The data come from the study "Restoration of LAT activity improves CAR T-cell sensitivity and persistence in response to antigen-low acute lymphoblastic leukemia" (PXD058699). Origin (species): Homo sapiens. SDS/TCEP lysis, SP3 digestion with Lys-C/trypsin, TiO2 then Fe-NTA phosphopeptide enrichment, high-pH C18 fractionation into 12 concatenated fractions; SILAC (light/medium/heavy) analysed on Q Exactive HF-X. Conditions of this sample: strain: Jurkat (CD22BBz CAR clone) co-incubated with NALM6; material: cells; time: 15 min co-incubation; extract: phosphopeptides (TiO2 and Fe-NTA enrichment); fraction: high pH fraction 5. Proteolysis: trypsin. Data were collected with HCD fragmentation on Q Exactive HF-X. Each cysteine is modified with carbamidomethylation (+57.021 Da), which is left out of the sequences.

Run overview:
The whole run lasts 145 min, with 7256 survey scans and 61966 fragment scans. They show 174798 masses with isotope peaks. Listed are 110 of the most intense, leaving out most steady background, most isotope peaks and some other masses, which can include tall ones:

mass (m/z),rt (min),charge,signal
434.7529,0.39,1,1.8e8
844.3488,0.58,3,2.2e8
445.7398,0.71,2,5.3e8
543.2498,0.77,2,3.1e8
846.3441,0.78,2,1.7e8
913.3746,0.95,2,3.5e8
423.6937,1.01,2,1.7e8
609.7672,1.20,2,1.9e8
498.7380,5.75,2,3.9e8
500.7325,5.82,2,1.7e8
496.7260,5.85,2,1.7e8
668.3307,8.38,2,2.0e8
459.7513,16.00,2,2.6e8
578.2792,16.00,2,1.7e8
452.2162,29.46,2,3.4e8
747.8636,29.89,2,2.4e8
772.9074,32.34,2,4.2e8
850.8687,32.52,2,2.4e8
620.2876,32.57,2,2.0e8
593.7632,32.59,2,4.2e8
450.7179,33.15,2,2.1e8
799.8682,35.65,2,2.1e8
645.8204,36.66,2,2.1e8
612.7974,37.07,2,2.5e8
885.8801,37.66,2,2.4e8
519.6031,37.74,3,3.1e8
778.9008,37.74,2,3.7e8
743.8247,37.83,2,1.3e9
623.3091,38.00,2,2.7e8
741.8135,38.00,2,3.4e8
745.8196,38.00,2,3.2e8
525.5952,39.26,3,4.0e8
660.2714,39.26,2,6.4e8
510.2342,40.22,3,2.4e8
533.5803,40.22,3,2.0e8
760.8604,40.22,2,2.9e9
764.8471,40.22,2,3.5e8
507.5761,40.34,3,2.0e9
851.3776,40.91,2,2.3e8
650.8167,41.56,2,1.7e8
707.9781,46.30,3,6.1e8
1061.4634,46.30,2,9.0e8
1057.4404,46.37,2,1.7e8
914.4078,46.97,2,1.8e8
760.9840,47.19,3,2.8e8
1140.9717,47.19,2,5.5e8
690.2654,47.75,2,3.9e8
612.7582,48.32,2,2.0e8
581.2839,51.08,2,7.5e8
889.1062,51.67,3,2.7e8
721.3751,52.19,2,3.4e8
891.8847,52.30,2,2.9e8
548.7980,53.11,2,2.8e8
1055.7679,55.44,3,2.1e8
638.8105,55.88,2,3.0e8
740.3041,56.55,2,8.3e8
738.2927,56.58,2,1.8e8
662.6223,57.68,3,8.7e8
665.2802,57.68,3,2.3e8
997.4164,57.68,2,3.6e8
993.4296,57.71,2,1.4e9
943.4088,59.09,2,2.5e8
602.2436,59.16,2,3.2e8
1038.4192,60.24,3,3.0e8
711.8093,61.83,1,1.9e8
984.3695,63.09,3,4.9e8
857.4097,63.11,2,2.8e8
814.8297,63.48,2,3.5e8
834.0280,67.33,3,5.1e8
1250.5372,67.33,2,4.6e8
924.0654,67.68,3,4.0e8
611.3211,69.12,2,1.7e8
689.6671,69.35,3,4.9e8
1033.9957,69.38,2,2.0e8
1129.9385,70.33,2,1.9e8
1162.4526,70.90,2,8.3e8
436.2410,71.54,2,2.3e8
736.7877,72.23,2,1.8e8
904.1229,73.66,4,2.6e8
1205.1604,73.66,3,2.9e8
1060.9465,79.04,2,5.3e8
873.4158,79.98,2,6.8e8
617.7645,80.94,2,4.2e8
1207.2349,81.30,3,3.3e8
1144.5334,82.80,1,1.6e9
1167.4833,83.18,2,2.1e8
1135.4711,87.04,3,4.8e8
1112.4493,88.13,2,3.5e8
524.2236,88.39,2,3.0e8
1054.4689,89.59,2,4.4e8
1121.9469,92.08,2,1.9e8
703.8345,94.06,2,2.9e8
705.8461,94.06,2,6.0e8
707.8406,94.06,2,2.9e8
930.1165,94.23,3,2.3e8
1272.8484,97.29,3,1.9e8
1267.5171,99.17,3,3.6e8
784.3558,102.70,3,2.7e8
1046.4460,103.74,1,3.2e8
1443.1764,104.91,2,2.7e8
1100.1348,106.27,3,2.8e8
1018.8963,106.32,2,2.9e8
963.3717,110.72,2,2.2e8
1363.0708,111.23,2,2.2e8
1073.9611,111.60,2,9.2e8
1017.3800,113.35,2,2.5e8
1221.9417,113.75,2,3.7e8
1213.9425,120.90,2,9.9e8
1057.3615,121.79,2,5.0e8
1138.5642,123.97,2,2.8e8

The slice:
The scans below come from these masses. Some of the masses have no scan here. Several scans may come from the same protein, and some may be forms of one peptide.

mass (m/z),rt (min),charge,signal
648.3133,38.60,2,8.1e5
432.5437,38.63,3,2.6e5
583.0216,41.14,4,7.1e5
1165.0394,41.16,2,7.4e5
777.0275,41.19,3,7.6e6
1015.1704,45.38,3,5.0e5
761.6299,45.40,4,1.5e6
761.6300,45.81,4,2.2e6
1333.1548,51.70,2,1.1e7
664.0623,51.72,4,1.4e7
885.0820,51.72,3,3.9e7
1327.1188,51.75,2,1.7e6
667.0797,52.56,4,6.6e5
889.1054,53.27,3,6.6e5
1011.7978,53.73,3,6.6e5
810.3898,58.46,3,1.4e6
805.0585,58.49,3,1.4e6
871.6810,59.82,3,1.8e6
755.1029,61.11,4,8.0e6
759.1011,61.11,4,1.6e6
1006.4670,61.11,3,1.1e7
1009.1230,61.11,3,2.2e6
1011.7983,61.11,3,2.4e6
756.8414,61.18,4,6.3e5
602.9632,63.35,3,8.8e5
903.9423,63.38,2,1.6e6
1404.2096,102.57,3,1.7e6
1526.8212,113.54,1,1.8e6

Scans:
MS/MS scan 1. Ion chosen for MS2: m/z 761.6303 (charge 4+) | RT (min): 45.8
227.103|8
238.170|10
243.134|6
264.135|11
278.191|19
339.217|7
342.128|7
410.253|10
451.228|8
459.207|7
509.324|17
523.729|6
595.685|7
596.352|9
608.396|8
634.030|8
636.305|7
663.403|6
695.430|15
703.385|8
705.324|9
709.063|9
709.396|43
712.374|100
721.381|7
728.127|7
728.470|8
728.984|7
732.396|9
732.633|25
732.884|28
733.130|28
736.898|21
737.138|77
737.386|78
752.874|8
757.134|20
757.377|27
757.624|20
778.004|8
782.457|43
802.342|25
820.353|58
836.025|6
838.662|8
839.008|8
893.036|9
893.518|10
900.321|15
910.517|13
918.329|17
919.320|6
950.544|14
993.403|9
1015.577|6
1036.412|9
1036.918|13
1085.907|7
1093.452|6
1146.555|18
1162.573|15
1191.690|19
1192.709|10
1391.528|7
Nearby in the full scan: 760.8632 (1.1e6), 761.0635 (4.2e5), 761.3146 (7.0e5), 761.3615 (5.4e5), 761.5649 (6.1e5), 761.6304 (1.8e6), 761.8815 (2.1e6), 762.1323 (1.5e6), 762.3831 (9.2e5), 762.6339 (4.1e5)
Leading candidate: ESR(+6.02)QES(+79.97)DPEDDDVK(+4.03)K(+4.03)PALQSSVVATSK(+4.03) [0.75] / ES(+79.97)R(+6.02)QESDPEDDDVK(+4.03)K(+4.03)PALQSSVVATSK(+4.03) [0.25]
The fragments leave the site open.
From: Pinin (PNN, Q9H307)
What each peak is (best match): 227.103 [internal-PE]; 238.170 [y2]; 339.217 [y3]; 342.128 [internal-DPE]; 410.253 [y4]; 459.207 [b8-H3PO4++]; 509.324 [y5]; 523.729 [b9-H3PO4++]; 595.685 [y17+++]; 596.352 [y12++]; 608.396 [y6]; 634.030 [y18+++]; 636.305 [b5]; 695.430 [y7]; 705.324 [b6-H3PO4]; 709.396 [y20+++]; 728.470 [y14++]; 737.138 [prec-H3PO4++++]; 737.386 [prec-H3PO4++++ iso1]; 757.134 [prec-H2O++++]; 757.377 [prec-NH3++++]; 757.624 [prec-NH3++++ iso1]; 778.004 [y15++]; 782.457 [y8]; 820.353 [b7-H3PO4]; 893.036 [y17++]; 900.321 [b7-H2O]; 910.517 [y9]; 918.329 [b7]; 950.544 [y18++]; 1191.690 [y12]; 1391.528 [b12-H3PO4]

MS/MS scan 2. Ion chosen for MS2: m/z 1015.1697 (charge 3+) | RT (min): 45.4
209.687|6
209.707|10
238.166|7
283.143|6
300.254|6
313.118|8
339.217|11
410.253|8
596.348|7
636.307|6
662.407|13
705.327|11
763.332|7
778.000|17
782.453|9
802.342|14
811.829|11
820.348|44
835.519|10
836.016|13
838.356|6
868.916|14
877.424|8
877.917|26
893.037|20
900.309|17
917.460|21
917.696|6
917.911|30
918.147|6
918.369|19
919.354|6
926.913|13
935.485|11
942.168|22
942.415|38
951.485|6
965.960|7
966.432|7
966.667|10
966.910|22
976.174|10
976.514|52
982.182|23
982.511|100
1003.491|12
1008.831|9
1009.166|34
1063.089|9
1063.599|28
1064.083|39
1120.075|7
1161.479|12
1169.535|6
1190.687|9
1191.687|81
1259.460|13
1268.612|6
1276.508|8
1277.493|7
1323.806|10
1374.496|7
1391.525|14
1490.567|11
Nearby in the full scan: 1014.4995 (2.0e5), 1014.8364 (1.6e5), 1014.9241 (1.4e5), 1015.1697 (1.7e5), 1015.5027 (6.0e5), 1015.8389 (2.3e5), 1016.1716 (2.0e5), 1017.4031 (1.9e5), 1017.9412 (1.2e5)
Leading candidate: ESR(+6.02)QES(+79.97)DPEDDDVK(+4.03)K(+4.03)PALQSSVVATSK(+4.03) [0.80] / ES(+79.97)R(+6.02)QESDPEDDDVK(+4.03)K(+4.03)PALQSSVVATSK(+4.03) [0.10]
The fragments leave the site open.
From: Pinin (PNN, Q9H307)
What each peak is (best match): 238.166 [y2]; 339.217 [y3]; 410.253 [y4]; 596.348 [y12++]; 636.307 [b5]; 662.407 [y13++]; 705.327 [b6-H3PO4]; 778.000 [y15++]; 782.453 [y8]; 820.348 [b7-H3PO4]; 835.519 [y16++]; 836.016 [y16++ iso1]; 877.917 [b15-H3PO4++]; 893.037 [y17++]; 900.309 [b7-H2O]; 917.911 [b15-H2O++]; 926.913 [b15++]; 966.432 [b16-H2O++]; 966.910 [b16-NH3++]; 982.511 [prec-H3PO4+++]; 1009.166 [prec-H2O+++]; 1063.599 [y20++]; 1161.479 [b10-H3PO4]; 1191.687 [y12]; 1259.460 [b10]; 1276.508 [b11-H3PO4]; 1323.806 [y13]; 1374.496 [b11]; 1391.525 [b12-H3PO4]

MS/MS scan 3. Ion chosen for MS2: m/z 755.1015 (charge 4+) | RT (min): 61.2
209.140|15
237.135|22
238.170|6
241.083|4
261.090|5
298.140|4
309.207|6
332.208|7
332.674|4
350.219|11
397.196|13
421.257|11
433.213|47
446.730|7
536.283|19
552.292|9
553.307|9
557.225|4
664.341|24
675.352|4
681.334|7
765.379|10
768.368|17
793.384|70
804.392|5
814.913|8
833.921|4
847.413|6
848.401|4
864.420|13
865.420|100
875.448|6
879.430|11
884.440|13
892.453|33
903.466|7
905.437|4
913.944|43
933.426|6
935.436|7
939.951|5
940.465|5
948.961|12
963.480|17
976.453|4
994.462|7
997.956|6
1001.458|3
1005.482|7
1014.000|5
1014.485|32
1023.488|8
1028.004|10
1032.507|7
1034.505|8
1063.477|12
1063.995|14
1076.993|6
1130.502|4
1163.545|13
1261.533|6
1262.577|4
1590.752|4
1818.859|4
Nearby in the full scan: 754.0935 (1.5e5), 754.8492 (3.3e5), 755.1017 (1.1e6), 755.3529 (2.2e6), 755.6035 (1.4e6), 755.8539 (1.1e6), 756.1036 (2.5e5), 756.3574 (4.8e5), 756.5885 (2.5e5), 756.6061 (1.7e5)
Leading candidate: HVIADQEVMETNR(+6.02)VES(+79.97)VEPSENEASK(+4.03) [0.99]
From: Pinin (PNN, Q9H307)
What each peak is: 209.140 [a2]; 237.135 [b2]; 238.170 [y2]; 261.090 [internal-ME]; 309.207 [y3]; 332.208 [b3-H2O]; 332.674 [b6++]; 350.219 [b3]; 397.196 [b7++]; 421.257 [b4]; 433.213 [y8++]; 446.730 [b8++]; 536.283 [b5]; 552.292 [y5]; 664.341 [b6]; 681.334 [y6]; 765.379 [b13++]; 768.368 [y7]; 793.384 [b7]; 814.913 [b14++]; 833.921 [y15-H3PO4++]; 847.413 [y8-H2O]; 848.401 [y8-NH3]; 865.420 [y8]; 879.430 [b15++]; 884.440 [y16-H3PO4++]; 892.453 [b8]; 913.944 [b16-H3PO4++]; 933.426 [y16++]; 948.961 [y17-H3PO4++]; 963.480 [b17-H3PO4++]; 976.453 [y9-H2O]; 994.462 [y9]; 997.956 [y17++]; 1005.482 [b9-H2O]; 1014.485 [y18-H3PO4++]; 1023.488 [b9]; 1028.004 [b18-H3PO4++]; 1063.477 [y18++]; 1076.993 [b18++]

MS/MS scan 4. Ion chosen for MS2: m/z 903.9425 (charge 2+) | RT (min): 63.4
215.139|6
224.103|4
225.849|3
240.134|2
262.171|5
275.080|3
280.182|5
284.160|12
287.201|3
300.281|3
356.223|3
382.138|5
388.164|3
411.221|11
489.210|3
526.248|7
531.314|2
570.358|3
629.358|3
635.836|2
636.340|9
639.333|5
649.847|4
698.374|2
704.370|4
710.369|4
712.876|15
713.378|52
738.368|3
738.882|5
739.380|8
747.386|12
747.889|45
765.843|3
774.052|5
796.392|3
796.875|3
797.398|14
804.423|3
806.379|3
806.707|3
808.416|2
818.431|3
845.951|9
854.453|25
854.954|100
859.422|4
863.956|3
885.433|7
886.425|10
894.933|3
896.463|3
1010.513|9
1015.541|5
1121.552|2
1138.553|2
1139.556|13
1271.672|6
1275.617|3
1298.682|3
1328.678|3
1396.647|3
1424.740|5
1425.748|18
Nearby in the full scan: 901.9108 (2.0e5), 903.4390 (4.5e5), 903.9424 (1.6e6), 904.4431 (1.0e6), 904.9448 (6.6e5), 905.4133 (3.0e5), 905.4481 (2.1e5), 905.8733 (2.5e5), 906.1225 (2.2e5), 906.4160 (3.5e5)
Leading candidate: TLS(+79.97)PGK(+4.03)ENVSALDMEK(+4.03) [0.99]
From: Pinin (PNN, Q9H307)
What each peak is: 215.139 [b2]; 262.171 [y2-H2O]; 280.182 [y2]; 284.160 [b3-H3PO4]; 287.201 [internal-PGK(+4.03)]; 382.138 [b3]; 411.221 [y3]; 526.248 [y4]; 570.358 [b6-H3PO4]; 629.358 [internal-PGK(+4.03)ENV]; 636.340 [y11++]; 639.333 [y5]; 649.847 [b13-H3PO4++]; 704.370 [y13-H2O++]; 710.369 [y6]; 713.378 [y13++]; 747.889 [y14-H3PO4++]; 796.875 [y14++]; 797.398 [y7]; 804.423 [y15-H3PO4++]; 854.954 [prec-H3PO4++]; 894.933 [prec-H2O++]; 896.463 [y8]; 1010.513 [y9]; 1121.552 [y10-H2O]; 1139.556 [y10]; 1271.672 [y11]; 1298.682 [b13-H3PO4]; 1425.748 [y13]

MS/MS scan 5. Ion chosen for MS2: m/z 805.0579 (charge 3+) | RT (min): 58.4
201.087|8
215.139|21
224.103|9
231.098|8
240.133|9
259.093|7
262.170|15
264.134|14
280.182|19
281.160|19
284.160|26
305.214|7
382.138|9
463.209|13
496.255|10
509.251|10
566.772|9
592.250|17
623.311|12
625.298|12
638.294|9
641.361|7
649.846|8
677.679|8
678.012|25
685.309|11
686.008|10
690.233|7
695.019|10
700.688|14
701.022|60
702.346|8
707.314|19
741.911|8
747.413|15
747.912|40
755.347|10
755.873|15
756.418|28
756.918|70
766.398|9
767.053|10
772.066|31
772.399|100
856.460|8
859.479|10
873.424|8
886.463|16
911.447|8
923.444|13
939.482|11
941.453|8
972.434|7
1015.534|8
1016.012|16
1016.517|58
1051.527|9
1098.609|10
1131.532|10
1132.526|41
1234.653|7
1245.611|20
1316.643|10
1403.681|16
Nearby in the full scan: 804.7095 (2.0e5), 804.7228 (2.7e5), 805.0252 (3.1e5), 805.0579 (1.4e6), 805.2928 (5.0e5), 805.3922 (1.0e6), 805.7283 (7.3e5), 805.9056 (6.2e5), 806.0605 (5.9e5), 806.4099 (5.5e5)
Relative to scan 4, this peptide measures about 606.28 Da heavier. Recurring here: that scan's b2, b3 and y2. Moved by the same mass, divided by the ion's charge: scan 4's y4 to 1132.526 (y9 here), y5 to 1245.611 (y10 here), y6 to 1316.643 (y11 here), y7 to 1403.681 (y12 here), y11++ to 939.482 (y16++ here).
Leading candidate: TLS(+79.97)PGK(+4.03)ENVSALDMEK(+4.03)ESEEK(+4.03) [0.95]
From: Pinin (PNN, Q9H307)
What each peak is: 215.139 [b2]; 231.098 [internal-EE-CO]; 259.093 [internal-EE]; 262.170 [y2-H2O]; 280.182 [y2]; 284.160 [b3-H3PO4]; 382.138 [b3]; 496.255 [y4]; 509.251 [y8++]; 566.772 [y9++]; 623.311 [y10++]; 625.298 [y5]; 649.846 [b13-H3PO4++]; 678.012 [y18+++]; 702.346 [y12++]; 755.347 [b14-H2O++]; 772.399 [prec-H3PO4+++]; 873.424 [y15++]; 886.463 [y7]; 939.482 [y16++]; 1016.517 [y18++]; 1132.526 [y9]; 1245.611 [y10]; 1316.643 [y11]; 1403.681 [y12]

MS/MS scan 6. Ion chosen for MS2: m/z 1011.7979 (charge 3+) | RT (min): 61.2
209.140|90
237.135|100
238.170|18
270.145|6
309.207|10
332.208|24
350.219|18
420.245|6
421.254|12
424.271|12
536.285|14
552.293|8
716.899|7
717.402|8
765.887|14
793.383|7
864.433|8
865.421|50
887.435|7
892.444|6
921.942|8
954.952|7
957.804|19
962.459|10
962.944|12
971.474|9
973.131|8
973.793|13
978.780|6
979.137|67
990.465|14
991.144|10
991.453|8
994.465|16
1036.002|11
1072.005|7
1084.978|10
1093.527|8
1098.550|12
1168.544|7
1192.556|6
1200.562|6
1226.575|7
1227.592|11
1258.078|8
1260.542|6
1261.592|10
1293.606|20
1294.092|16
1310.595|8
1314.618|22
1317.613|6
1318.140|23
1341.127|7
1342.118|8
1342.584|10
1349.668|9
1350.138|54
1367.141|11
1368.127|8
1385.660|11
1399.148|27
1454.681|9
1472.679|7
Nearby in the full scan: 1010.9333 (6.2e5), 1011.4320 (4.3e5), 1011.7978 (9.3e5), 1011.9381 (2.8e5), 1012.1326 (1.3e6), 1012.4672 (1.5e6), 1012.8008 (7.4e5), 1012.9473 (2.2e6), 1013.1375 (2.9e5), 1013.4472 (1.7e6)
Against scan 3, this peptide measures about 15.99 Da heavier. Recurring here: scan 3's b5, b7, b8, y2, y3, y5, y8 and y9. Shifted by that mass, divided by the ion's charge: scan 3's b15++ to 887.435, b18++ to 1084.978.
Leading candidate: HVIADQEVM(+15.99)ETNR(+6.02)VES(+79.97)VEPSENEASK(+4.03) [0.98]
From: Pinin (PNN, Q9H307)
What each peak is: 209.140 [a2]; 237.135 [b2]; 238.170 [y2]; 309.207 [y3]; 332.208 [b3-H2O]; 350.219 [b3]; 420.245 [y4-H2O]; 421.254 [b4]; 536.285 [b5]; 552.293 [y5]; 793.383 [b7]; 865.421 [y8]; 887.435 [b15++]; 892.444 [b8]; 921.942 [b16-H3PO4++]; 971.474 [b17-H3PO4++]; 979.137 [prec-H3PO4+++]; 990.465 [prec-CH4SO+++]; 994.465 [y9]; 1036.002 [b18-H3PO4++]; 1072.005 [y19-H3PO4++]; 1084.978 [b18++]; 1093.527 [y10]; 1168.544 [b10]; 1192.556 [b21-H3PO4++]; 1200.562 [y21-H3PO4++]; 1258.078 [y22-H3PO4++]; 1260.542 [y11]; 1293.606 [y23-H3PO4++]; 1310.595 [y23-CH4SO++]; 1342.584 [y23++]; 1350.138 [y24-H3PO4++]; 1399.148 [y24++]

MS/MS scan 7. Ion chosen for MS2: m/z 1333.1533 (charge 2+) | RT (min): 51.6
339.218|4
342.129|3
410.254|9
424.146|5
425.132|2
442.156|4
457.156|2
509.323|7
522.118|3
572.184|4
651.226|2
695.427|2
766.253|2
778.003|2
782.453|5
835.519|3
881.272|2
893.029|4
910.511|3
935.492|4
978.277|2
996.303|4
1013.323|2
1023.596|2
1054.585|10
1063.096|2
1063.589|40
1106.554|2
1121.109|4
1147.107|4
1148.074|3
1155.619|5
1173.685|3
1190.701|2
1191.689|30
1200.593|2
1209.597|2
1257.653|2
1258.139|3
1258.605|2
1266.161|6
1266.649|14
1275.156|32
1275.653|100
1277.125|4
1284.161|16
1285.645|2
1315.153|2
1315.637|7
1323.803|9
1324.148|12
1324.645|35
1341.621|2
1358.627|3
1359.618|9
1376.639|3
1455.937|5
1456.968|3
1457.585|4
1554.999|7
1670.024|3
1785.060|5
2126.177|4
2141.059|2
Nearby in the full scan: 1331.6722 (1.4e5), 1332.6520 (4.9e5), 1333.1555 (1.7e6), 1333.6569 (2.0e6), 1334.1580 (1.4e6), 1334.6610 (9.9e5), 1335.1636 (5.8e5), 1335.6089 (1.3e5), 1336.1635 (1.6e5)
Leading candidate: QES(+79.97)DPEDDDVK(+4.03)K(+4.03)PALQSSVVATSK(+4.03) [0.99]
From: Pinin (PNN, Q9H307)
What each peak is: 339.218 [y3]; 342.129 [internal-DPE]; 410.254 [y4]; 442.156 [b4-H3PO4]; 457.156 [internal-DPED]; 509.323 [y5]; 522.118 [b4-H2O]; 572.184 [internal-PEDDD]; 695.427 [y7]; 778.003 [y15++]; 782.453 [y8]; 835.519 [y16++]; 881.272 [b7]; 893.029 [y17++]; 910.511 [y9]; 978.277 [b8-H2O]; 1013.323 [b9-H3PO4]; 1023.596 [y10]; 1054.585 [y20-H2O++]; 1063.589 [y20++]; 1121.109 [y21++]; 1155.619 [y22-H3PO4++]; 1173.685 [y12-H2O]; 1191.689 [y12]; 1284.161 [prec-H3PO4++]; 1323.803 [y13]; 1324.148 [prec-H2O++]; 1324.645 [prec-NH3++]; 1376.639 [b12-H3PO4]; 1455.937 [y14]; 1457.585 [b12-NH3]; 1554.999 [y15]; 1670.024 [y16]; 1785.060 [y17]; 2126.177 [y20]

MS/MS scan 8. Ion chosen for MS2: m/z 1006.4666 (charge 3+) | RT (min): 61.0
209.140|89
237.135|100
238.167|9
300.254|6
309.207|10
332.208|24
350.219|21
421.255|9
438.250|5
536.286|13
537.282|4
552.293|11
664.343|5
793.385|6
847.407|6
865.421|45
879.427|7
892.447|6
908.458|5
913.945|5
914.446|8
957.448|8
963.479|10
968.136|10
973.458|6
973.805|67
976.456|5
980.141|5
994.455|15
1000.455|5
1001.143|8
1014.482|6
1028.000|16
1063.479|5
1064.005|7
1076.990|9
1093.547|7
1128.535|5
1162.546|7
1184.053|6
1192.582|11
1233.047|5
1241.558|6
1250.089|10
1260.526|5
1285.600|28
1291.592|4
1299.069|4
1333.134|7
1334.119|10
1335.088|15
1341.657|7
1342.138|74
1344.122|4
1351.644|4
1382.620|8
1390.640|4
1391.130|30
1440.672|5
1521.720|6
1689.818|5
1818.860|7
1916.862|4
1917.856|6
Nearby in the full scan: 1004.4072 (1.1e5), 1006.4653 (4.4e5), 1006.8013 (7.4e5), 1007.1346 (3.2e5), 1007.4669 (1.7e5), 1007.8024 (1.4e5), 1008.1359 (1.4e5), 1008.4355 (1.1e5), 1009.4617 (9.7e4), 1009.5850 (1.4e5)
Same neutral mass as scan 3, at another charge and at about the same time. Recurring here: that scan's b15++, b18++, y2, y3, y5, y8, y9 and y18++.
Leading candidate: HVIADQEVMETNR(+6.02)VES(+79.97)VEPSENEASK(+4.03) [0.98]
From: Pinin (PNN, Q9H307)
What each peak is: 209.140 [a2]; 237.135 [b2]; 238.167 [y2]; 309.207 [y3]; 332.208 [b3-H2O]; 350.219 [b3]; 421.255 [b4]; 438.250 [y4]; 536.286 [b5]; 552.293 [y5]; 664.343 [b6]; 793.385 [b7]; 847.407 [y8-H2O]; 865.421 [y8]; 879.427 [b15++]; 892.447 [b8]; 913.945 [b16-H3PO4++]; 914.446 [b16-H3PO4++ iso1]; 963.479 [b17-H3PO4++]; 973.805 [prec-H3PO4+++]; 976.456 [y9-H2O]; 994.455 [y9]; 1000.455 [prec-H2O+++]; 1014.482 [y18-H3PO4++]; 1028.000 [b18-H3PO4++]; 1063.479 [y18++]; 1076.990 [b18++]; 1128.535 [y20-H3PO4++]; 1162.546 [y11-H3PO4]; 1192.582 [y21-H3PO4++]; 1233.047 [y21-NH3++]; 1241.558 [y21++]; 1250.089 [y22-H3PO4++]; 1260.526 [y11]; 1285.600 [y23-H3PO4++]; 1291.592 [y12-H3PO4]; 1299.069 [y22++]; 1342.138 [y24-H3PO4++]; 1382.620 [y24-NH3++]; 1391.130 [y24++]; 1440.672 [y25++]

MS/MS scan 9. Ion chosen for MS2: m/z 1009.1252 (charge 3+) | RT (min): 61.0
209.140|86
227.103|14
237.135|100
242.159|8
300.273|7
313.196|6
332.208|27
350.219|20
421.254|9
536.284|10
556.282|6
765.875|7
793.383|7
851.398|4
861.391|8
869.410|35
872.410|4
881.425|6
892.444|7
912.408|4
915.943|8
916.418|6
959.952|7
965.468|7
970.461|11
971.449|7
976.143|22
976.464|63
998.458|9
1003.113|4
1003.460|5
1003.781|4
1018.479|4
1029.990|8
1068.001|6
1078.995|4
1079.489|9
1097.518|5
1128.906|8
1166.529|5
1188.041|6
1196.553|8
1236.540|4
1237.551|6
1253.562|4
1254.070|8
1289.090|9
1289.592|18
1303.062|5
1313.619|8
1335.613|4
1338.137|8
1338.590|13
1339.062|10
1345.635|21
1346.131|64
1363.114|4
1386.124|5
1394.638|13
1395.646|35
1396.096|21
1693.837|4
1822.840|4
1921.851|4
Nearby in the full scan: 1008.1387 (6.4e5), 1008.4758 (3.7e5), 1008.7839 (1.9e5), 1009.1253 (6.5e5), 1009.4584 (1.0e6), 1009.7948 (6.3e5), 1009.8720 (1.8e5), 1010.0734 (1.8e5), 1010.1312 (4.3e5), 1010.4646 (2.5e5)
Leading candidate: HVIADQEVM(+15.99)ETNRVES(+79.97)VEPSENEASK isolated at M+2 [0.60] / HVIADQEVM(+15.99)ET(+79.97)NRVESVEPSENEASK isolated at M+2 [0.10]
The fragments leave the site open.
From: Pinin (PNN, Q9H307), if the peptide is right
What each peak is (best match): 209.140 [a2]; 237.135 [b2]; 332.208 [b3-H2O]; 350.219 [b3]; 421.254 [b4]; 536.284 [b5]; 793.383 [b7]; 861.391 [y8]; 892.444 [b8]; 1394.638 [y25-H3PO4++]

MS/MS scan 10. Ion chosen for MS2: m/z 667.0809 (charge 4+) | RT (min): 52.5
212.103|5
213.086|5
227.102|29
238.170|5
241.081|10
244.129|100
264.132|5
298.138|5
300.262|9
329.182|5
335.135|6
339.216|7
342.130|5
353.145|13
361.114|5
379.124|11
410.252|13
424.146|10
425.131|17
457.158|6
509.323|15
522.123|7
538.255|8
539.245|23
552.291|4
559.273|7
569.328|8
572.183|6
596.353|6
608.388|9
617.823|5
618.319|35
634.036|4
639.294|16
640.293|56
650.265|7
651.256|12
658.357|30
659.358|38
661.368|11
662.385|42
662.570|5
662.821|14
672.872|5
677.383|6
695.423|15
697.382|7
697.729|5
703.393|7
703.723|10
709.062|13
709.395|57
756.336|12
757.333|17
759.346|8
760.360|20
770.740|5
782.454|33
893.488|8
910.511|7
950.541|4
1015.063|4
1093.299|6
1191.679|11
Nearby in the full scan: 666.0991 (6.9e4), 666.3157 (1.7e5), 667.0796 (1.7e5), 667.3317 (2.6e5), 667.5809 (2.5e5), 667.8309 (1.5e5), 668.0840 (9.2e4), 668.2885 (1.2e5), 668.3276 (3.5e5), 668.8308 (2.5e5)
The same neutral mass as scan 7, in a different charge state. Recurring here: scan 7's y3, y4, y5, y7, y8, y9 and y12.
Leading candidate: QES(+79.97)DPEDDDVK(+4.03)K(+4.03)PALQSSVVATSK(+4.03) [0.99]
From: Pinin (PNN, Q9H307)
What each peak is: 238.170 [y2]; 241.081 [b2-NH3]; 329.182 [internal-LQS]; 339.216 [y3]; 342.130 [internal-DPE]; 410.252 [y4]; 457.158 [internal-DPED]; 509.323 [y5]; 522.123 [b4-H2O]; 572.183 [internal-PEDDD]; 596.353 [y12++]; 608.388 [y6]; 634.036 [y18+++]; 662.570 [prec-H2O++++]; 662.821 [prec-NH3++++]; 695.423 [y7]; 709.395 [y20+++]; 782.454 [y8]; 893.488 [y9-NH3]; 910.511 [y9]; 950.541 [y18++]; 1015.063 [y19++]; 1093.299 [b9-H2O]; 1191.679 [y12]

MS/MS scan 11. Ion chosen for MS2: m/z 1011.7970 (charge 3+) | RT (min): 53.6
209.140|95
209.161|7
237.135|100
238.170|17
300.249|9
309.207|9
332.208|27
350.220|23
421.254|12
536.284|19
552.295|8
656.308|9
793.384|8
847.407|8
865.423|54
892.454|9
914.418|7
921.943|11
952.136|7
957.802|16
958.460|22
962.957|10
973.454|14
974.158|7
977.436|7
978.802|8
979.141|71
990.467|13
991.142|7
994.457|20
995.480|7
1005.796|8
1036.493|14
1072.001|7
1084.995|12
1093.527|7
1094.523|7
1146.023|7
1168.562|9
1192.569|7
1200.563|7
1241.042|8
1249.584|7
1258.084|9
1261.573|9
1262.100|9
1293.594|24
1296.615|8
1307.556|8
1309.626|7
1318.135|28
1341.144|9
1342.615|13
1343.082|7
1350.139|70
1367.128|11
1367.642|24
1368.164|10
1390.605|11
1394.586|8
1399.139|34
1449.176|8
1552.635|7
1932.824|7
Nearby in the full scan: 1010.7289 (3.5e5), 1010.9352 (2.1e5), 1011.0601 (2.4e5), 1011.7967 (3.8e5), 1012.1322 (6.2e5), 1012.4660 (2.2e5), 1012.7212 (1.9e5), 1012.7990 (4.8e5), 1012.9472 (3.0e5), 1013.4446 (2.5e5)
Same precursor as scan 6, but 8 min earlier. Shared peaks include scan 6's b18++, y2, y3, y5, y8, y9, y10 and y24++.
Leading candidate: HVIADQEVM(+15.99)ETNR(+6.02)VES(+79.97)VEPSENEASK(+4.03) [0.50] / HVIADQEVM(+15.99)ET(+79.97)NR(+6.02)VESVEPSENEASK(+4.03) [0.45]
The fragments leave the site open.
From: Pinin (PNN, Q9H307)
What each peak is (best match): 209.140 [a2]; 237.135 [b2]; 238.170 [y2]; 309.207 [y3]; 332.208 [b3-H2O]; 350.220 [b3]; 421.254 [b4]; 536.284 [b5]; 552.295 [y5]; 793.384 [b7]; 847.407 [y8-H2O]; 865.423 [y8]; 892.454 [b8]; 921.943 [b16-H3PO4++]; 977.436 [y9-NH3]; 979.141 [prec-H3PO4+++]; 990.467 [prec-CH4SO+++]; 994.457 [y9]; 1005.796 [prec-H2O+++]; 1084.995 [b18++]; 1093.527 [y10]; 1094.523 [y10 iso1]; 1192.569 [b21-H3PO4++]; 1200.563 [y21-H3PO4++]; 1241.042 [y21-NH3++]; 1249.584 [b22-H3PO4++]; 1258.084 [y22-H3PO4++]; 1293.594 [y23-H3PO4++]; 1350.139 [y24-H3PO4++]; 1367.128 [y24-CH4SO++]; 1390.605 [y24-NH3++]; 1399.139 [y24++]

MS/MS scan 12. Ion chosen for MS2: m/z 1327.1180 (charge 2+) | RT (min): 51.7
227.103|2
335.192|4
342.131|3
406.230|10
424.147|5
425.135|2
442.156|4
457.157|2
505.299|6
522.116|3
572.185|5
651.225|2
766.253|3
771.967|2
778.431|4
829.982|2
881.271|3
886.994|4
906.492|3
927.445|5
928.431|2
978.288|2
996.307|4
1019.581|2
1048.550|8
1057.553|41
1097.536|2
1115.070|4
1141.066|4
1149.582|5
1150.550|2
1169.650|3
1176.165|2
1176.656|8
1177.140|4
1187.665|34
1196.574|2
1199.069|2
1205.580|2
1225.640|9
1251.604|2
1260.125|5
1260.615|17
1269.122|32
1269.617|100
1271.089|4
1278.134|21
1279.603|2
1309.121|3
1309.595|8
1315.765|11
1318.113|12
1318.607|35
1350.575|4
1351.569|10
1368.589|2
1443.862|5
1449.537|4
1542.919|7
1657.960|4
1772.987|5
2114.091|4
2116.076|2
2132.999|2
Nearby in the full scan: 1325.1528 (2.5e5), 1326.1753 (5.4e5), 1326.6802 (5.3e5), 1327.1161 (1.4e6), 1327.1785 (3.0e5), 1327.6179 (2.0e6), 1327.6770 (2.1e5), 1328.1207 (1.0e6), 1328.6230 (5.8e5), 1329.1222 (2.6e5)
Relative to scan 7, this peptide measures about 12.07 Da lighter. Shared peaks include that scan's b7. Shifted by that mass, divided by the ion's charge: that scan's y14 to 1443.862, y15 to 1542.919, y15++ to 771.967, y16 to 1657.960, y17 to 1772.987.
Leading candidate: QES(+79.97)DPEDDDVKKPALQSSVVATSK [0.99]
From: Pinin (PNN, Q9H307)
What each peak is: 227.103 [internal-PE]; 335.192 [y3]; 342.131 [internal-DPE]; 406.230 [y4]; 442.156 [b4-H3PO4]; 457.157 [internal-DPED]; 505.299 [y5]; 522.116 [b4-H2O]; 572.185 [internal-PEDDD]; 771.967 [y15++]; 778.431 [y8]; 881.271 [b7]; 886.994 [y17++]; 906.492 [y9]; 978.288 [b8-H2O]; 1019.581 [y10]; 1048.550 [y20-H2O++]; 1057.553 [y20++]; 1115.070 [y21++]; 1149.582 [y22-H3PO4++]; 1169.650 [y12-H2O]; 1187.665 [y12]; 1278.134 [prec-H3PO4++]; 1315.765 [y13]; 1318.113 [prec-H2O++]; 1318.607 [prec-NH3++]; 1368.589 [b12-H3PO4]; 1443.862 [y14]; 1449.537 [b12-NH3]; 1542.919 [y15]; 1657.960 [y16]; 1772.987 [y17]; 2114.091 [y20]

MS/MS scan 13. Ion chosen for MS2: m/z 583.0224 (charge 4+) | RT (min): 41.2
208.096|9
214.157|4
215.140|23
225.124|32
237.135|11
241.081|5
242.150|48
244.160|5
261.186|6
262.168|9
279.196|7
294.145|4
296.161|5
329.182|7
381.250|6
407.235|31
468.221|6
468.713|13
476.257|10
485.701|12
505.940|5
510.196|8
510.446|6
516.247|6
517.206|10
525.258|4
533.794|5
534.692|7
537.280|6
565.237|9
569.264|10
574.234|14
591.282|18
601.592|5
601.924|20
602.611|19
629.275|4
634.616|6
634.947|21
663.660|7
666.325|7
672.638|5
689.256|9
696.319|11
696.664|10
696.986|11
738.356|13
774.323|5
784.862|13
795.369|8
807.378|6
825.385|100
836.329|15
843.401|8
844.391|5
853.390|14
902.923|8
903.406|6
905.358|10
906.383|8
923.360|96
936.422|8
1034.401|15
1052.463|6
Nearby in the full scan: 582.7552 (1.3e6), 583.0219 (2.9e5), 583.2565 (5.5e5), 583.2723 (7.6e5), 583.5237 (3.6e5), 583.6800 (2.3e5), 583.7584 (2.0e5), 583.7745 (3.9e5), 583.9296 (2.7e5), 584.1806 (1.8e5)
Leading candidate: EIAIVHS(+79.97)DAEK(+4.03)EQEEEEQK(+4.03) [0.99]
From: Pinin (PNN, Q9H307)
What each peak is: 215.140 [a2]; 225.124 [b2-H2O]; 261.186 [y2-H2O]; 262.168 [y2-NH3]; 279.196 [y2]; 296.161 [b3-H2O]; 537.280 [y4]; 601.924 [y14+++]; 634.947 [y15+++]; 666.325 [y5]; 672.638 [y16+++]; 696.319 [y17+++]; 784.862 [y13-H3PO4++]; 795.369 [y6]; 853.390 [y14-H3PO4++]; 902.923 [y15-H3PO4++]; 906.383 [y7-NH3]; 1052.463 [y8]

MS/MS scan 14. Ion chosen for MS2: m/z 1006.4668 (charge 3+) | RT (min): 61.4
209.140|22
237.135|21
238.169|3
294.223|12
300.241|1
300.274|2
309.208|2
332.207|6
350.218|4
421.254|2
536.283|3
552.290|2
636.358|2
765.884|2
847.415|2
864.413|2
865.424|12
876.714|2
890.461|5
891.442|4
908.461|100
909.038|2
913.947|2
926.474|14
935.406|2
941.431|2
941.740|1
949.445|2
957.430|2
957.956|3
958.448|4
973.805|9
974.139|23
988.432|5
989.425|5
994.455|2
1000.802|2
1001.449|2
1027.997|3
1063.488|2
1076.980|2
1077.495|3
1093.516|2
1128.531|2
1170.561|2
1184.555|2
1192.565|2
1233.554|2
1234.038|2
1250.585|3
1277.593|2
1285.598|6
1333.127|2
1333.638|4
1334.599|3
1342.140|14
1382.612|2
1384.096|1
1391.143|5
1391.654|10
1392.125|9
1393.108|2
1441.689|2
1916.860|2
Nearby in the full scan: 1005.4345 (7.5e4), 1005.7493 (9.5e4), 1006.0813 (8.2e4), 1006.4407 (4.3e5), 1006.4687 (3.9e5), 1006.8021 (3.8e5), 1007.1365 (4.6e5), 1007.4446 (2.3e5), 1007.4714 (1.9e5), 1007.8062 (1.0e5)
The same precursor as scan 8 and at about the same time. Shared peaks include scan 8's b18++, y2, y3, y5, y8, y9, y18++ and y24++.
Leading candidate: HVIADQEVMETNR(+6.02)VES(+79.97)VEPSENEASK(+4.03) [0.90] / HVIADQEVMET(+79.97)NR(+6.02)VESVEPSENEASK(+4.03) [0.10]
The fragments leave the site open.
From: Pinin (PNN, Q9H307)
What each peak is (best match): 209.140 [a2]; 237.135 [b2]; 238.169 [y2]; 309.208 [y3]; 332.207 [b3-H2O]; 350.218 [b3]; 421.254 [b4]; 536.283 [b5]; 552.290 [y5]; 847.415 [y8-H2O]; 865.424 [y8]; 913.947 [b16-H3PO4++]; 973.805 [prec-H3PO4+++]; 974.139 [prec-H3PO4+++ iso1]; 989.425 [y17-NH3++]; 994.455 [y9]; 1000.802 [prec-NH3+++]; 1027.997 [b18-H3PO4++]; 1063.488 [y18++]; 1076.980 [b18++]; 1093.516 [y10]; 1128.531 [y20-H3PO4++]; 1184.555 [b21-H3PO4++]; 1192.565 [y21-H3PO4++]; 1233.554 [b21++]; 1285.598 [y23-H3PO4++]; 1334.599 [y23++]; 1342.140 [y24-H3PO4++]; 1382.612 [y24-NH3++]; 1391.143 [y24++]; 1391.654 [y25-H3PO4++]

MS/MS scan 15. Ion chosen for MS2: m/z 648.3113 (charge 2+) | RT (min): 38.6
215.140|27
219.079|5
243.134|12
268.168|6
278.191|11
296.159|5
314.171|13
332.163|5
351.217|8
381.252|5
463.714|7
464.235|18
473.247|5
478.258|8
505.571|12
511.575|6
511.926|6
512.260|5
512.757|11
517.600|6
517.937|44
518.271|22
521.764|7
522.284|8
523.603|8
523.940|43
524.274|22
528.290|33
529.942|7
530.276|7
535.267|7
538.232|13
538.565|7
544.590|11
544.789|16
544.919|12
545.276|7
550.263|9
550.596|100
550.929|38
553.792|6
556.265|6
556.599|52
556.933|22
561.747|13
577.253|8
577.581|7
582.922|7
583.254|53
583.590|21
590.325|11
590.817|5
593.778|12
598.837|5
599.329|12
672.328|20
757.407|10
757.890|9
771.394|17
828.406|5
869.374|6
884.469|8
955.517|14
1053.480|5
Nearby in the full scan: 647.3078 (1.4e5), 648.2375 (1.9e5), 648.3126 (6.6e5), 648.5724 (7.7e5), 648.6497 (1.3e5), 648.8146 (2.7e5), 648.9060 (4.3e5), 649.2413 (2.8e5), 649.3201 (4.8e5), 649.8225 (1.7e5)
Leading candidate: EIAIVHS(+79.97)DAEK(+4.03) [0.99]
From: Pinin (PNN, Q9H307)
What each peak is: 215.140 [a2]; 243.134 [b2]; 296.159 [b3-H2O]; 314.171 [b3]; 351.217 [y3]; 478.258 [y9-H3PO4++]; 535.267 [y5-H3PO4]; 599.329 [prec-H3PO4++]; 672.328 [y6-H3PO4]; 771.394 [y7-H3PO4]; 869.374 [y7]; 884.469 [y8-H3PO4]; 955.517 [y9-H3PO4]; 1053.480 [y9]

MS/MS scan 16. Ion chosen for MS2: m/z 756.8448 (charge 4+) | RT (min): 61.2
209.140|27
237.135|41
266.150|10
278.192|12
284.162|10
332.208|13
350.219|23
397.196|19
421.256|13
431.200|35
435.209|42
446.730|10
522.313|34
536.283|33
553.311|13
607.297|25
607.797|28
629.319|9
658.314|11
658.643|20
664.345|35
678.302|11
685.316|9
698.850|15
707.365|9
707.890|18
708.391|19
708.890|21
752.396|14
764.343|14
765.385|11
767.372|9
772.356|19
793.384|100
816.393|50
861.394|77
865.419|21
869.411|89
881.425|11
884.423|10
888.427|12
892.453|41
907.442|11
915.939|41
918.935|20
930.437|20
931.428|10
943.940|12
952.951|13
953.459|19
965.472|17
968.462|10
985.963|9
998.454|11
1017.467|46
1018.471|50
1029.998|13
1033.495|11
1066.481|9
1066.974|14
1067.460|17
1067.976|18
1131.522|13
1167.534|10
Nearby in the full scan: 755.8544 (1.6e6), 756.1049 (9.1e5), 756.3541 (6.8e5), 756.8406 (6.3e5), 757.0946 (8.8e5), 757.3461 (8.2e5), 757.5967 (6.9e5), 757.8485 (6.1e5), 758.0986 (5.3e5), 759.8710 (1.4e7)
Leading candidate: HVIADQEVM(+15.99)ETNRVES(+79.97)VEPSENEASK isolated at M+1 [0.80] / HVIADQEVM(+15.99)ET(+79.97)NRVESVEPSENEASK isolated at M+1 [0.10]
The fragments leave the site open.
From: Pinin (PNN, Q9H307)
What each peak is (best match): 209.140 [a2]; 237.135 [b2]; 332.208 [b3-H2O]; 350.219 [b3]; 397.196 [b7++]; 421.256 [b4]; 431.200 [y8++]; 446.730 [b8++]; 536.283 [b5]; 664.345 [b6]; 764.343 [y7]; 765.385 [a7]; 793.384 [b7]; 861.394 [y8]; 884.423 [b15++]; 892.453 [b8]; 918.935 [b16-H3PO4++]; 943.940 [y17-H3PO4++]; 968.462 [b17-H3PO4++]; 1131.522 [y20-H3PO4++]

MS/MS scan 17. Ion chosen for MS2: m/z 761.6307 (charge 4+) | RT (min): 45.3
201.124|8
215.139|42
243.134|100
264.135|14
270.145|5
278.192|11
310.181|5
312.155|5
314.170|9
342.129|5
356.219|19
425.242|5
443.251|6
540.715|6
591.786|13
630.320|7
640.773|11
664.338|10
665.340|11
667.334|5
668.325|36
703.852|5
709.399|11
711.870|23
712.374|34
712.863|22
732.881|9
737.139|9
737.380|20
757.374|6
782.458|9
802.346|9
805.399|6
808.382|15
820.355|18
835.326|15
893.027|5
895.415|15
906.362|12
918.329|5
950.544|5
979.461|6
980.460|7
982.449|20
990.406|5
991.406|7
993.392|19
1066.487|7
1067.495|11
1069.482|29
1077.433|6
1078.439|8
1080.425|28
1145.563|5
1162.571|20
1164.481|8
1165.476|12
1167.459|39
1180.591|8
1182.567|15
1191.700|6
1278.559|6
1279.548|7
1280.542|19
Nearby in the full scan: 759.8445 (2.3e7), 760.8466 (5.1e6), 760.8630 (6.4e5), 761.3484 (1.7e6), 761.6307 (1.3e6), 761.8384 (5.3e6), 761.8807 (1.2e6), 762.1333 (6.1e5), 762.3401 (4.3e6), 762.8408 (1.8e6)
Leading candidate: ES(+79.97)R(+6.02)QESDPEDDDVK(+4.03)K(+4.03)PALQSSVVATSK(+4.03) [0.15] / ESR(+6.02)QES(+79.97)DPEDDDVK(+4.03)K(+4.03)PALQSSVVATSK(+4.03) [0.10]
The fragments leave the site open.
From: Pinin (PNN, Q9H307), if the peptide is right
What each peak is (best match): 709.399 [y20+++]; 737.139 [prec-H3PO4++++]; 757.374 [prec-NH3++++]; 782.458 [y8]; 820.355 [b7-H3PO4]; 893.027 [y17++]; 918.329 [b7]; 950.544 [y18++]; 1067.495 [b18++]; 1191.700 [y12]

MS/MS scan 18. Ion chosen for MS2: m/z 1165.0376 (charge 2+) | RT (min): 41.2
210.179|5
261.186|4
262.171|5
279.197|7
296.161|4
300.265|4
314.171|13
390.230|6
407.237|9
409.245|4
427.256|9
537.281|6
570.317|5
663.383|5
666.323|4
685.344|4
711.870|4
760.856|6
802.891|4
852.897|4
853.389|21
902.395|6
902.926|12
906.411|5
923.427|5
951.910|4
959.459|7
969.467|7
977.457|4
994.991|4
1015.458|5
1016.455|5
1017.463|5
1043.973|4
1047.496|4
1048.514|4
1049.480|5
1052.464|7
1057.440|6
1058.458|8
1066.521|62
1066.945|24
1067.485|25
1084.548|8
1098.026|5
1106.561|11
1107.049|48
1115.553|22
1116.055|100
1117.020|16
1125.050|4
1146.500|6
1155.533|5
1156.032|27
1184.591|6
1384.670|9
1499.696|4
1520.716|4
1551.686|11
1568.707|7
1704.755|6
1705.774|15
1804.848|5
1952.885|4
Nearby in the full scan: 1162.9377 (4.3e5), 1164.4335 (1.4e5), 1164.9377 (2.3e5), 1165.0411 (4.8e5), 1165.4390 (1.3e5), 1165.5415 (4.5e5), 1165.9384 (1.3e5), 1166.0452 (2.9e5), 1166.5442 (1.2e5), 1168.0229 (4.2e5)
Same neutral mass as scan 13, in a different charge state and at about the same time. The peaks in common include scan 13's y2, y4, y5 and y8.
Leading candidate: EIAIVHS(+79.97)DAEK(+4.03)EQEEEEQK(+4.03) [0.99]
From: Pinin (PNN, Q9H307)
What each peak is: 261.186 [y2-H2O]; 262.171 [y2-NH3]; 279.197 [y2]; 296.161 [b3-H2O]; 314.171 [b3]; 390.230 [y3-H2O]; 409.245 [b4-H2O]; 427.256 [b4]; 537.281 [y4]; 663.383 [b6]; 666.323 [y5]; 853.389 [y14-H3PO4++]; 902.926 [y15-H3PO4++]; 923.427 [y7]; 951.910 [y15++]; 959.459 [y16-H3PO4++]; 994.991 [y17-H3PO4++]; 1016.455 [b9]; 1017.463 [b9 iso1]; 1043.973 [y17++]; 1052.464 [y8]; 1116.055 [prec-H3PO4++]; 1156.032 [prec-H2O++]; 1184.591 [y9]; 1384.670 [y11]; 1499.696 [y12]; 1568.707 [y13-H3PO4]; 1705.774 [y14-H3PO4]; 1804.848 [y15-H3PO4]; 1952.885 [b17-H3PO4]

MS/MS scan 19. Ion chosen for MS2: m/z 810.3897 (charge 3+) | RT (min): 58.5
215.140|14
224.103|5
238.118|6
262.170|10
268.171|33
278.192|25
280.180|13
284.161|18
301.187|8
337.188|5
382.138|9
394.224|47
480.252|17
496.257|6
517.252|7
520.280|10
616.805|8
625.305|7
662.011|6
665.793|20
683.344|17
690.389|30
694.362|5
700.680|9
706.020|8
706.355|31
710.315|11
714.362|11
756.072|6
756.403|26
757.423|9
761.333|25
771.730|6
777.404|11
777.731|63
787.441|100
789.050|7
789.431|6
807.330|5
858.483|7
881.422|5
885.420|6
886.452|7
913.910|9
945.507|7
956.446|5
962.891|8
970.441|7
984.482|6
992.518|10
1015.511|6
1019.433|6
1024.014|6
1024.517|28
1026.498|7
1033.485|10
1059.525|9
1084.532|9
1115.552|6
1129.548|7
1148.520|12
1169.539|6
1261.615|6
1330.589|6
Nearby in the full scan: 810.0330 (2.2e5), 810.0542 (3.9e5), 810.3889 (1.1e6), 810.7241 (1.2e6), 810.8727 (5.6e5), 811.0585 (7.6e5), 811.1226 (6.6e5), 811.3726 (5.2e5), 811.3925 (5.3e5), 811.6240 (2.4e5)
Relative to scan 5, this peptide measures about 16.00 Da heavier. Recurring here: scan 5's b2, b3, y2, y4, y5 and y7. Moved by the same mass, divided by the ion's charge: scan 5's y8++ to 517.252, y9 to 1148.520, y10 to 1261.615, y15++ to 881.422, y18++ to 1024.517.
Leading candidate: TLS(+79.97)PGK(+4.03)ENVSALDM(+15.99)EK(+4.03)ESEEK(+4.03) [0.98]
From: Pinin (PNN, Q9H307)
What each peak is: 215.140 [b2]; 262.170 [y2-H2O]; 280.180 [y2]; 284.161 [b3-H3PO4]; 382.138 [b3]; 496.257 [y4]; 517.252 [y8++]; 625.305 [y5]; 683.344 [y18+++]; 757.423 [y6]; 777.731 [prec-H3PO4+++]; 881.422 [y15++]; 886.452 [y7]; 992.518 [y18-CH4SO++]; 1015.511 [y18-H2O++]; 1024.517 [y18++]; 1026.498 [b19-H3PO4++]; 1033.485 [y8]; 1084.532 [y9-CH4SO]; 1115.552 [y20-H3PO4++]; 1148.520 [y9]; 1261.615 [y10]

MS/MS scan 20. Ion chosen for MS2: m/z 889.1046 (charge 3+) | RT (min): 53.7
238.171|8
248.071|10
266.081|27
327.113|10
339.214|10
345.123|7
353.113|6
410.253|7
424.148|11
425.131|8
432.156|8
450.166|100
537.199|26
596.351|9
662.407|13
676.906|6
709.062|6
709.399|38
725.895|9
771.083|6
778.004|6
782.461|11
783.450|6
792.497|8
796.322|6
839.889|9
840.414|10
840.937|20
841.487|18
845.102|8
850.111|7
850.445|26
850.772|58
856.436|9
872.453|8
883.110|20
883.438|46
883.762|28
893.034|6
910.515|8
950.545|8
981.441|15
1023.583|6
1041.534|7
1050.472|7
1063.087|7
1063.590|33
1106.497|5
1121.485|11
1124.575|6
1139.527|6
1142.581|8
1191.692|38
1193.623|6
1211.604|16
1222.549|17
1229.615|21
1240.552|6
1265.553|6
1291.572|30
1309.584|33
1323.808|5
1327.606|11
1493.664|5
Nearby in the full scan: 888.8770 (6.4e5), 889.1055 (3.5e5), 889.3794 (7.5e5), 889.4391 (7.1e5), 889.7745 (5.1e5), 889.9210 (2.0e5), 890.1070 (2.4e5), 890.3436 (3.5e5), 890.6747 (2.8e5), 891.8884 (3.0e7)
Same neutral mass as scan 7, in a different charge state, but 2 min later. Recurring here: scan 7's y4, y8, y9, y12, y13, y15++, y17++ and y20++.
Leading candidate: QES(+79.97)DPEDDDVK(+4.03)K(+4.03)PALQSSVVATSK(+4.03) [0.99]
From: Pinin (PNN, Q9H307)
What each peak is: 238.171 [y2]; 339.214 [y3]; 410.253 [y4]; 596.351 [y12++]; 662.407 [y13++]; 778.004 [y15++]; 782.461 [y8]; 856.436 [prec-H3PO4+++]; 883.110 [prec-H2O+++]; 883.438 [prec-NH3+++]; 893.034 [y17++]; 910.515 [y9]; 950.545 [y18++]; 1063.590 [y20++]; 1191.692 [y12]; 1323.808 [y13]

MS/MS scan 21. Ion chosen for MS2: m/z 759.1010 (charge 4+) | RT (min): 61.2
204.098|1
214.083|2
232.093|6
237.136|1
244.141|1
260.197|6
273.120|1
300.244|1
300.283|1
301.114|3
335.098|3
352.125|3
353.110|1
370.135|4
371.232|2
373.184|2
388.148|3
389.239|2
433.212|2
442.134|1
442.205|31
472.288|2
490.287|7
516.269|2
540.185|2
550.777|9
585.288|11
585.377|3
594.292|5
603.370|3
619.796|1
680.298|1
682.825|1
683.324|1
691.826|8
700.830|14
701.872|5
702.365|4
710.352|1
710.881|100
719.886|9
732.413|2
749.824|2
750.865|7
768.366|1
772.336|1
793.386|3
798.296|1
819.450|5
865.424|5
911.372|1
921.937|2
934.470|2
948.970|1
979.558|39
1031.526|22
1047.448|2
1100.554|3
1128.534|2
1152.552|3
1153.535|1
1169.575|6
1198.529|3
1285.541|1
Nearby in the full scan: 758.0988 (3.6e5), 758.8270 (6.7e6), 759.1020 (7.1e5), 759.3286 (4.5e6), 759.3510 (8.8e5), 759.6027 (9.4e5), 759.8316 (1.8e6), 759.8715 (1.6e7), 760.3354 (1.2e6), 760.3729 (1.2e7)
Same neutral mass as scan 6, in a different charge state and at about the same time. Shared peaks include that scan's b2, b7 and y8.
Leading candidate: HVIADQEVM(+15.99)ETNR(+6.02)VES(+79.97)VEPSENEASK(+4.03) [0.50] / HVIADQEVM(+15.99)ET(+79.97)NR(+6.02)VESVEPSENEASK(+4.03) [0.10]
The fragments leave the site open.
From: Pinin (PNN, Q9H307), if the peptide is right
What each peak is (best match): 237.136 [b2]; 433.212 [y8++]; 768.366 [y7]; 793.386 [b7]; 865.424 [y8]; 921.937 [b16-H3PO4++]; 948.970 [y17-H3PO4++]

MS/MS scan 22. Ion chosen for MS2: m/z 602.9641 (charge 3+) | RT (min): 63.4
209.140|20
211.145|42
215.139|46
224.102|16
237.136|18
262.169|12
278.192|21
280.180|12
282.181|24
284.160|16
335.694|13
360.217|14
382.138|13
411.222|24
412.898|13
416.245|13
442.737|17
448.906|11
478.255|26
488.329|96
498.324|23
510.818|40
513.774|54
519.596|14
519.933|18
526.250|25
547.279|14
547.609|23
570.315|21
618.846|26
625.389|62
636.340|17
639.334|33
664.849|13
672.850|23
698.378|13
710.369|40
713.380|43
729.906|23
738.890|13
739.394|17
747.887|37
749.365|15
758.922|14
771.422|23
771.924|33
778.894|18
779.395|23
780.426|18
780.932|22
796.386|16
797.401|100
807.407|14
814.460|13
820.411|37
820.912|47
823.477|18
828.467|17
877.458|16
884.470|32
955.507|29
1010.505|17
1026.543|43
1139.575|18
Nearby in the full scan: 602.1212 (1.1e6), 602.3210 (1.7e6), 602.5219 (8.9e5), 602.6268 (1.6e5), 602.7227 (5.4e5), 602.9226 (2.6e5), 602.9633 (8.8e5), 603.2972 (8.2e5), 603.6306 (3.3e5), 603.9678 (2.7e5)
Same neutral mass as scan 4, at another charge and at about the same time. The peaks in common include that scan's y2, y3, y4, y5, y6, y7, y11++ and y13++.
Leading candidate: TLS(+79.97)PGK(+4.03)ENVSALDMEK(+4.03) [0.99]
From: Pinin (PNN, Q9H307)
What each peak is: 215.139 [b2]; 262.169 [y2-H2O]; 280.180 [y2]; 284.160 [b3-H3PO4]; 382.138 [b3]; 411.222 [y3]; 416.245 [internal-PGK(+4.03)E]; 526.250 [y4]; 636.340 [y11++]; 639.334 [y5]; 664.849 [y12++]; 710.369 [y6]; 713.380 [y13++]; 747.887 [y14-H3PO4++]; 779.395 [y7-H2O]; 797.401 [y7]

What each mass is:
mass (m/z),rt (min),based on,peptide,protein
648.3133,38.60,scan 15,EIAIVHS(+79.97)DAEK(+4.03),PNN
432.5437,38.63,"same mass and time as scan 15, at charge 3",EIAIVHS(+79.97)DAEK(+4.03),PNN
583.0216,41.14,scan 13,EIAIVHS(+79.97)DAEK(+4.03)EQEEEEQK(+4.03),PNN
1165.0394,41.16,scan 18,EIAIVHS(+79.97)DAEK(+4.03)EQEEEEQK(+4.03),PNN
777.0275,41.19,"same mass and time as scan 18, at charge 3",EIAIVHS(+79.97)DAEK(+4.03)EQEEEEQK(+4.03),PNN
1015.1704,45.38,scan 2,ESR(+6.02)QES(+79.97)DPEDDDVK(+4.03)K(+4.03)PALQSSVVATSK(+4.03) (site uncertain),PNN
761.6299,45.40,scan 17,ES(+79.97)R(+6.02)QESDPEDDDVK(+4.03)K(+4.03)PALQSSVVATSK(+4.03) (only a guess),"PNN, if the peptide is right"
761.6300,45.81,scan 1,ESR(+6.02)QES(+79.97)DPEDDDVK(+4.03)K(+4.03)PALQSSVVATSK(+4.03) (site uncertain),PNN
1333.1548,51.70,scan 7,QES(+79.97)DPEDDDVK(+4.03)K(+4.03)PALQSSVVATSK(+4.03),PNN
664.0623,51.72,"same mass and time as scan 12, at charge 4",QES(+79.97)DPEDDDVKKPALQSSVVATSK,PNN
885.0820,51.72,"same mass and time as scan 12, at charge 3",QES(+79.97)DPEDDDVKKPALQSSVVATSK,PNN
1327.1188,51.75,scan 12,QES(+79.97)DPEDDDVKKPALQSSVVATSK,PNN
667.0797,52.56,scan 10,QES(+79.97)DPEDDDVK(+4.03)K(+4.03)PALQSSVVATSK(+4.03),PNN
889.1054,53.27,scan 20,QES(+79.97)DPEDDDVK(+4.03)K(+4.03)PALQSSVVATSK(+4.03),PNN
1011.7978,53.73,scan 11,HVIADQEVM(+15.99)ETNR(+6.02)VES(+79.97)VEPSENEASK(+4.03) (site uncertain),PNN
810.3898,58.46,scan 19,TLS(+79.97)PGK(+4.03)ENVSALDM(+15.99)EK(+4.03)ESEEK(+4.03),PNN
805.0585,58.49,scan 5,TLS(+79.97)PGK(+4.03)ENVSALDMEK(+4.03)ESEEK(+4.03),PNN
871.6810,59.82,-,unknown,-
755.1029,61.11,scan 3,HVIADQEVMETNR(+6.02)VES(+79.97)VEPSENEASK(+4.03),PNN
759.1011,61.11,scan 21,HVIADQEVM(+15.99)ETNR(+6.02)VES(+79.97)VEPSENEASK(+4.03) (uncertain),"PNN, if the peptide is right"
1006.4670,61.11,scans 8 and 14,HVIADQEVMETNR(+6.02)VES(+79.97)VEPSENEASK(+4.03),PNN
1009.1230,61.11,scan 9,HVIADQEVM(+15.99)ETNRVES(+79.97)VEPSENEASK isolated at M+2 (uncertain),"PNN, if the peptide is right"
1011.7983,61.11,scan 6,HVIADQEVM(+15.99)ETNR(+6.02)VES(+79.97)VEPSENEASK(+4.03),PNN
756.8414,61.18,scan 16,HVIADQEVM(+15.99)ETNRVES(+79.97)VEPSENEASK isolated at M+1 (site uncertain),PNN
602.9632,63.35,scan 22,TLS(+79.97)PGK(+4.03)ENVSALDMEK(+4.03),PNN
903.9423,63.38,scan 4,TLS(+79.97)PGK(+4.03)ENVSALDMEK(+4.03),PNN
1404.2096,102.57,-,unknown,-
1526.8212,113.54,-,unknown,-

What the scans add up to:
- Scans 1, 2, 3, 4, 5, 6, 7, 8, 10, 11, 12, 13, 14, 15, 16, 18, 19, 20 and 22: 7 peptides of Pinin (PNN, Q9H307). These scans cover residues 95-121, 341-359, 398-423 and 441-461 of its 717 residues. Scans 9, 17 and 21 may belong here too.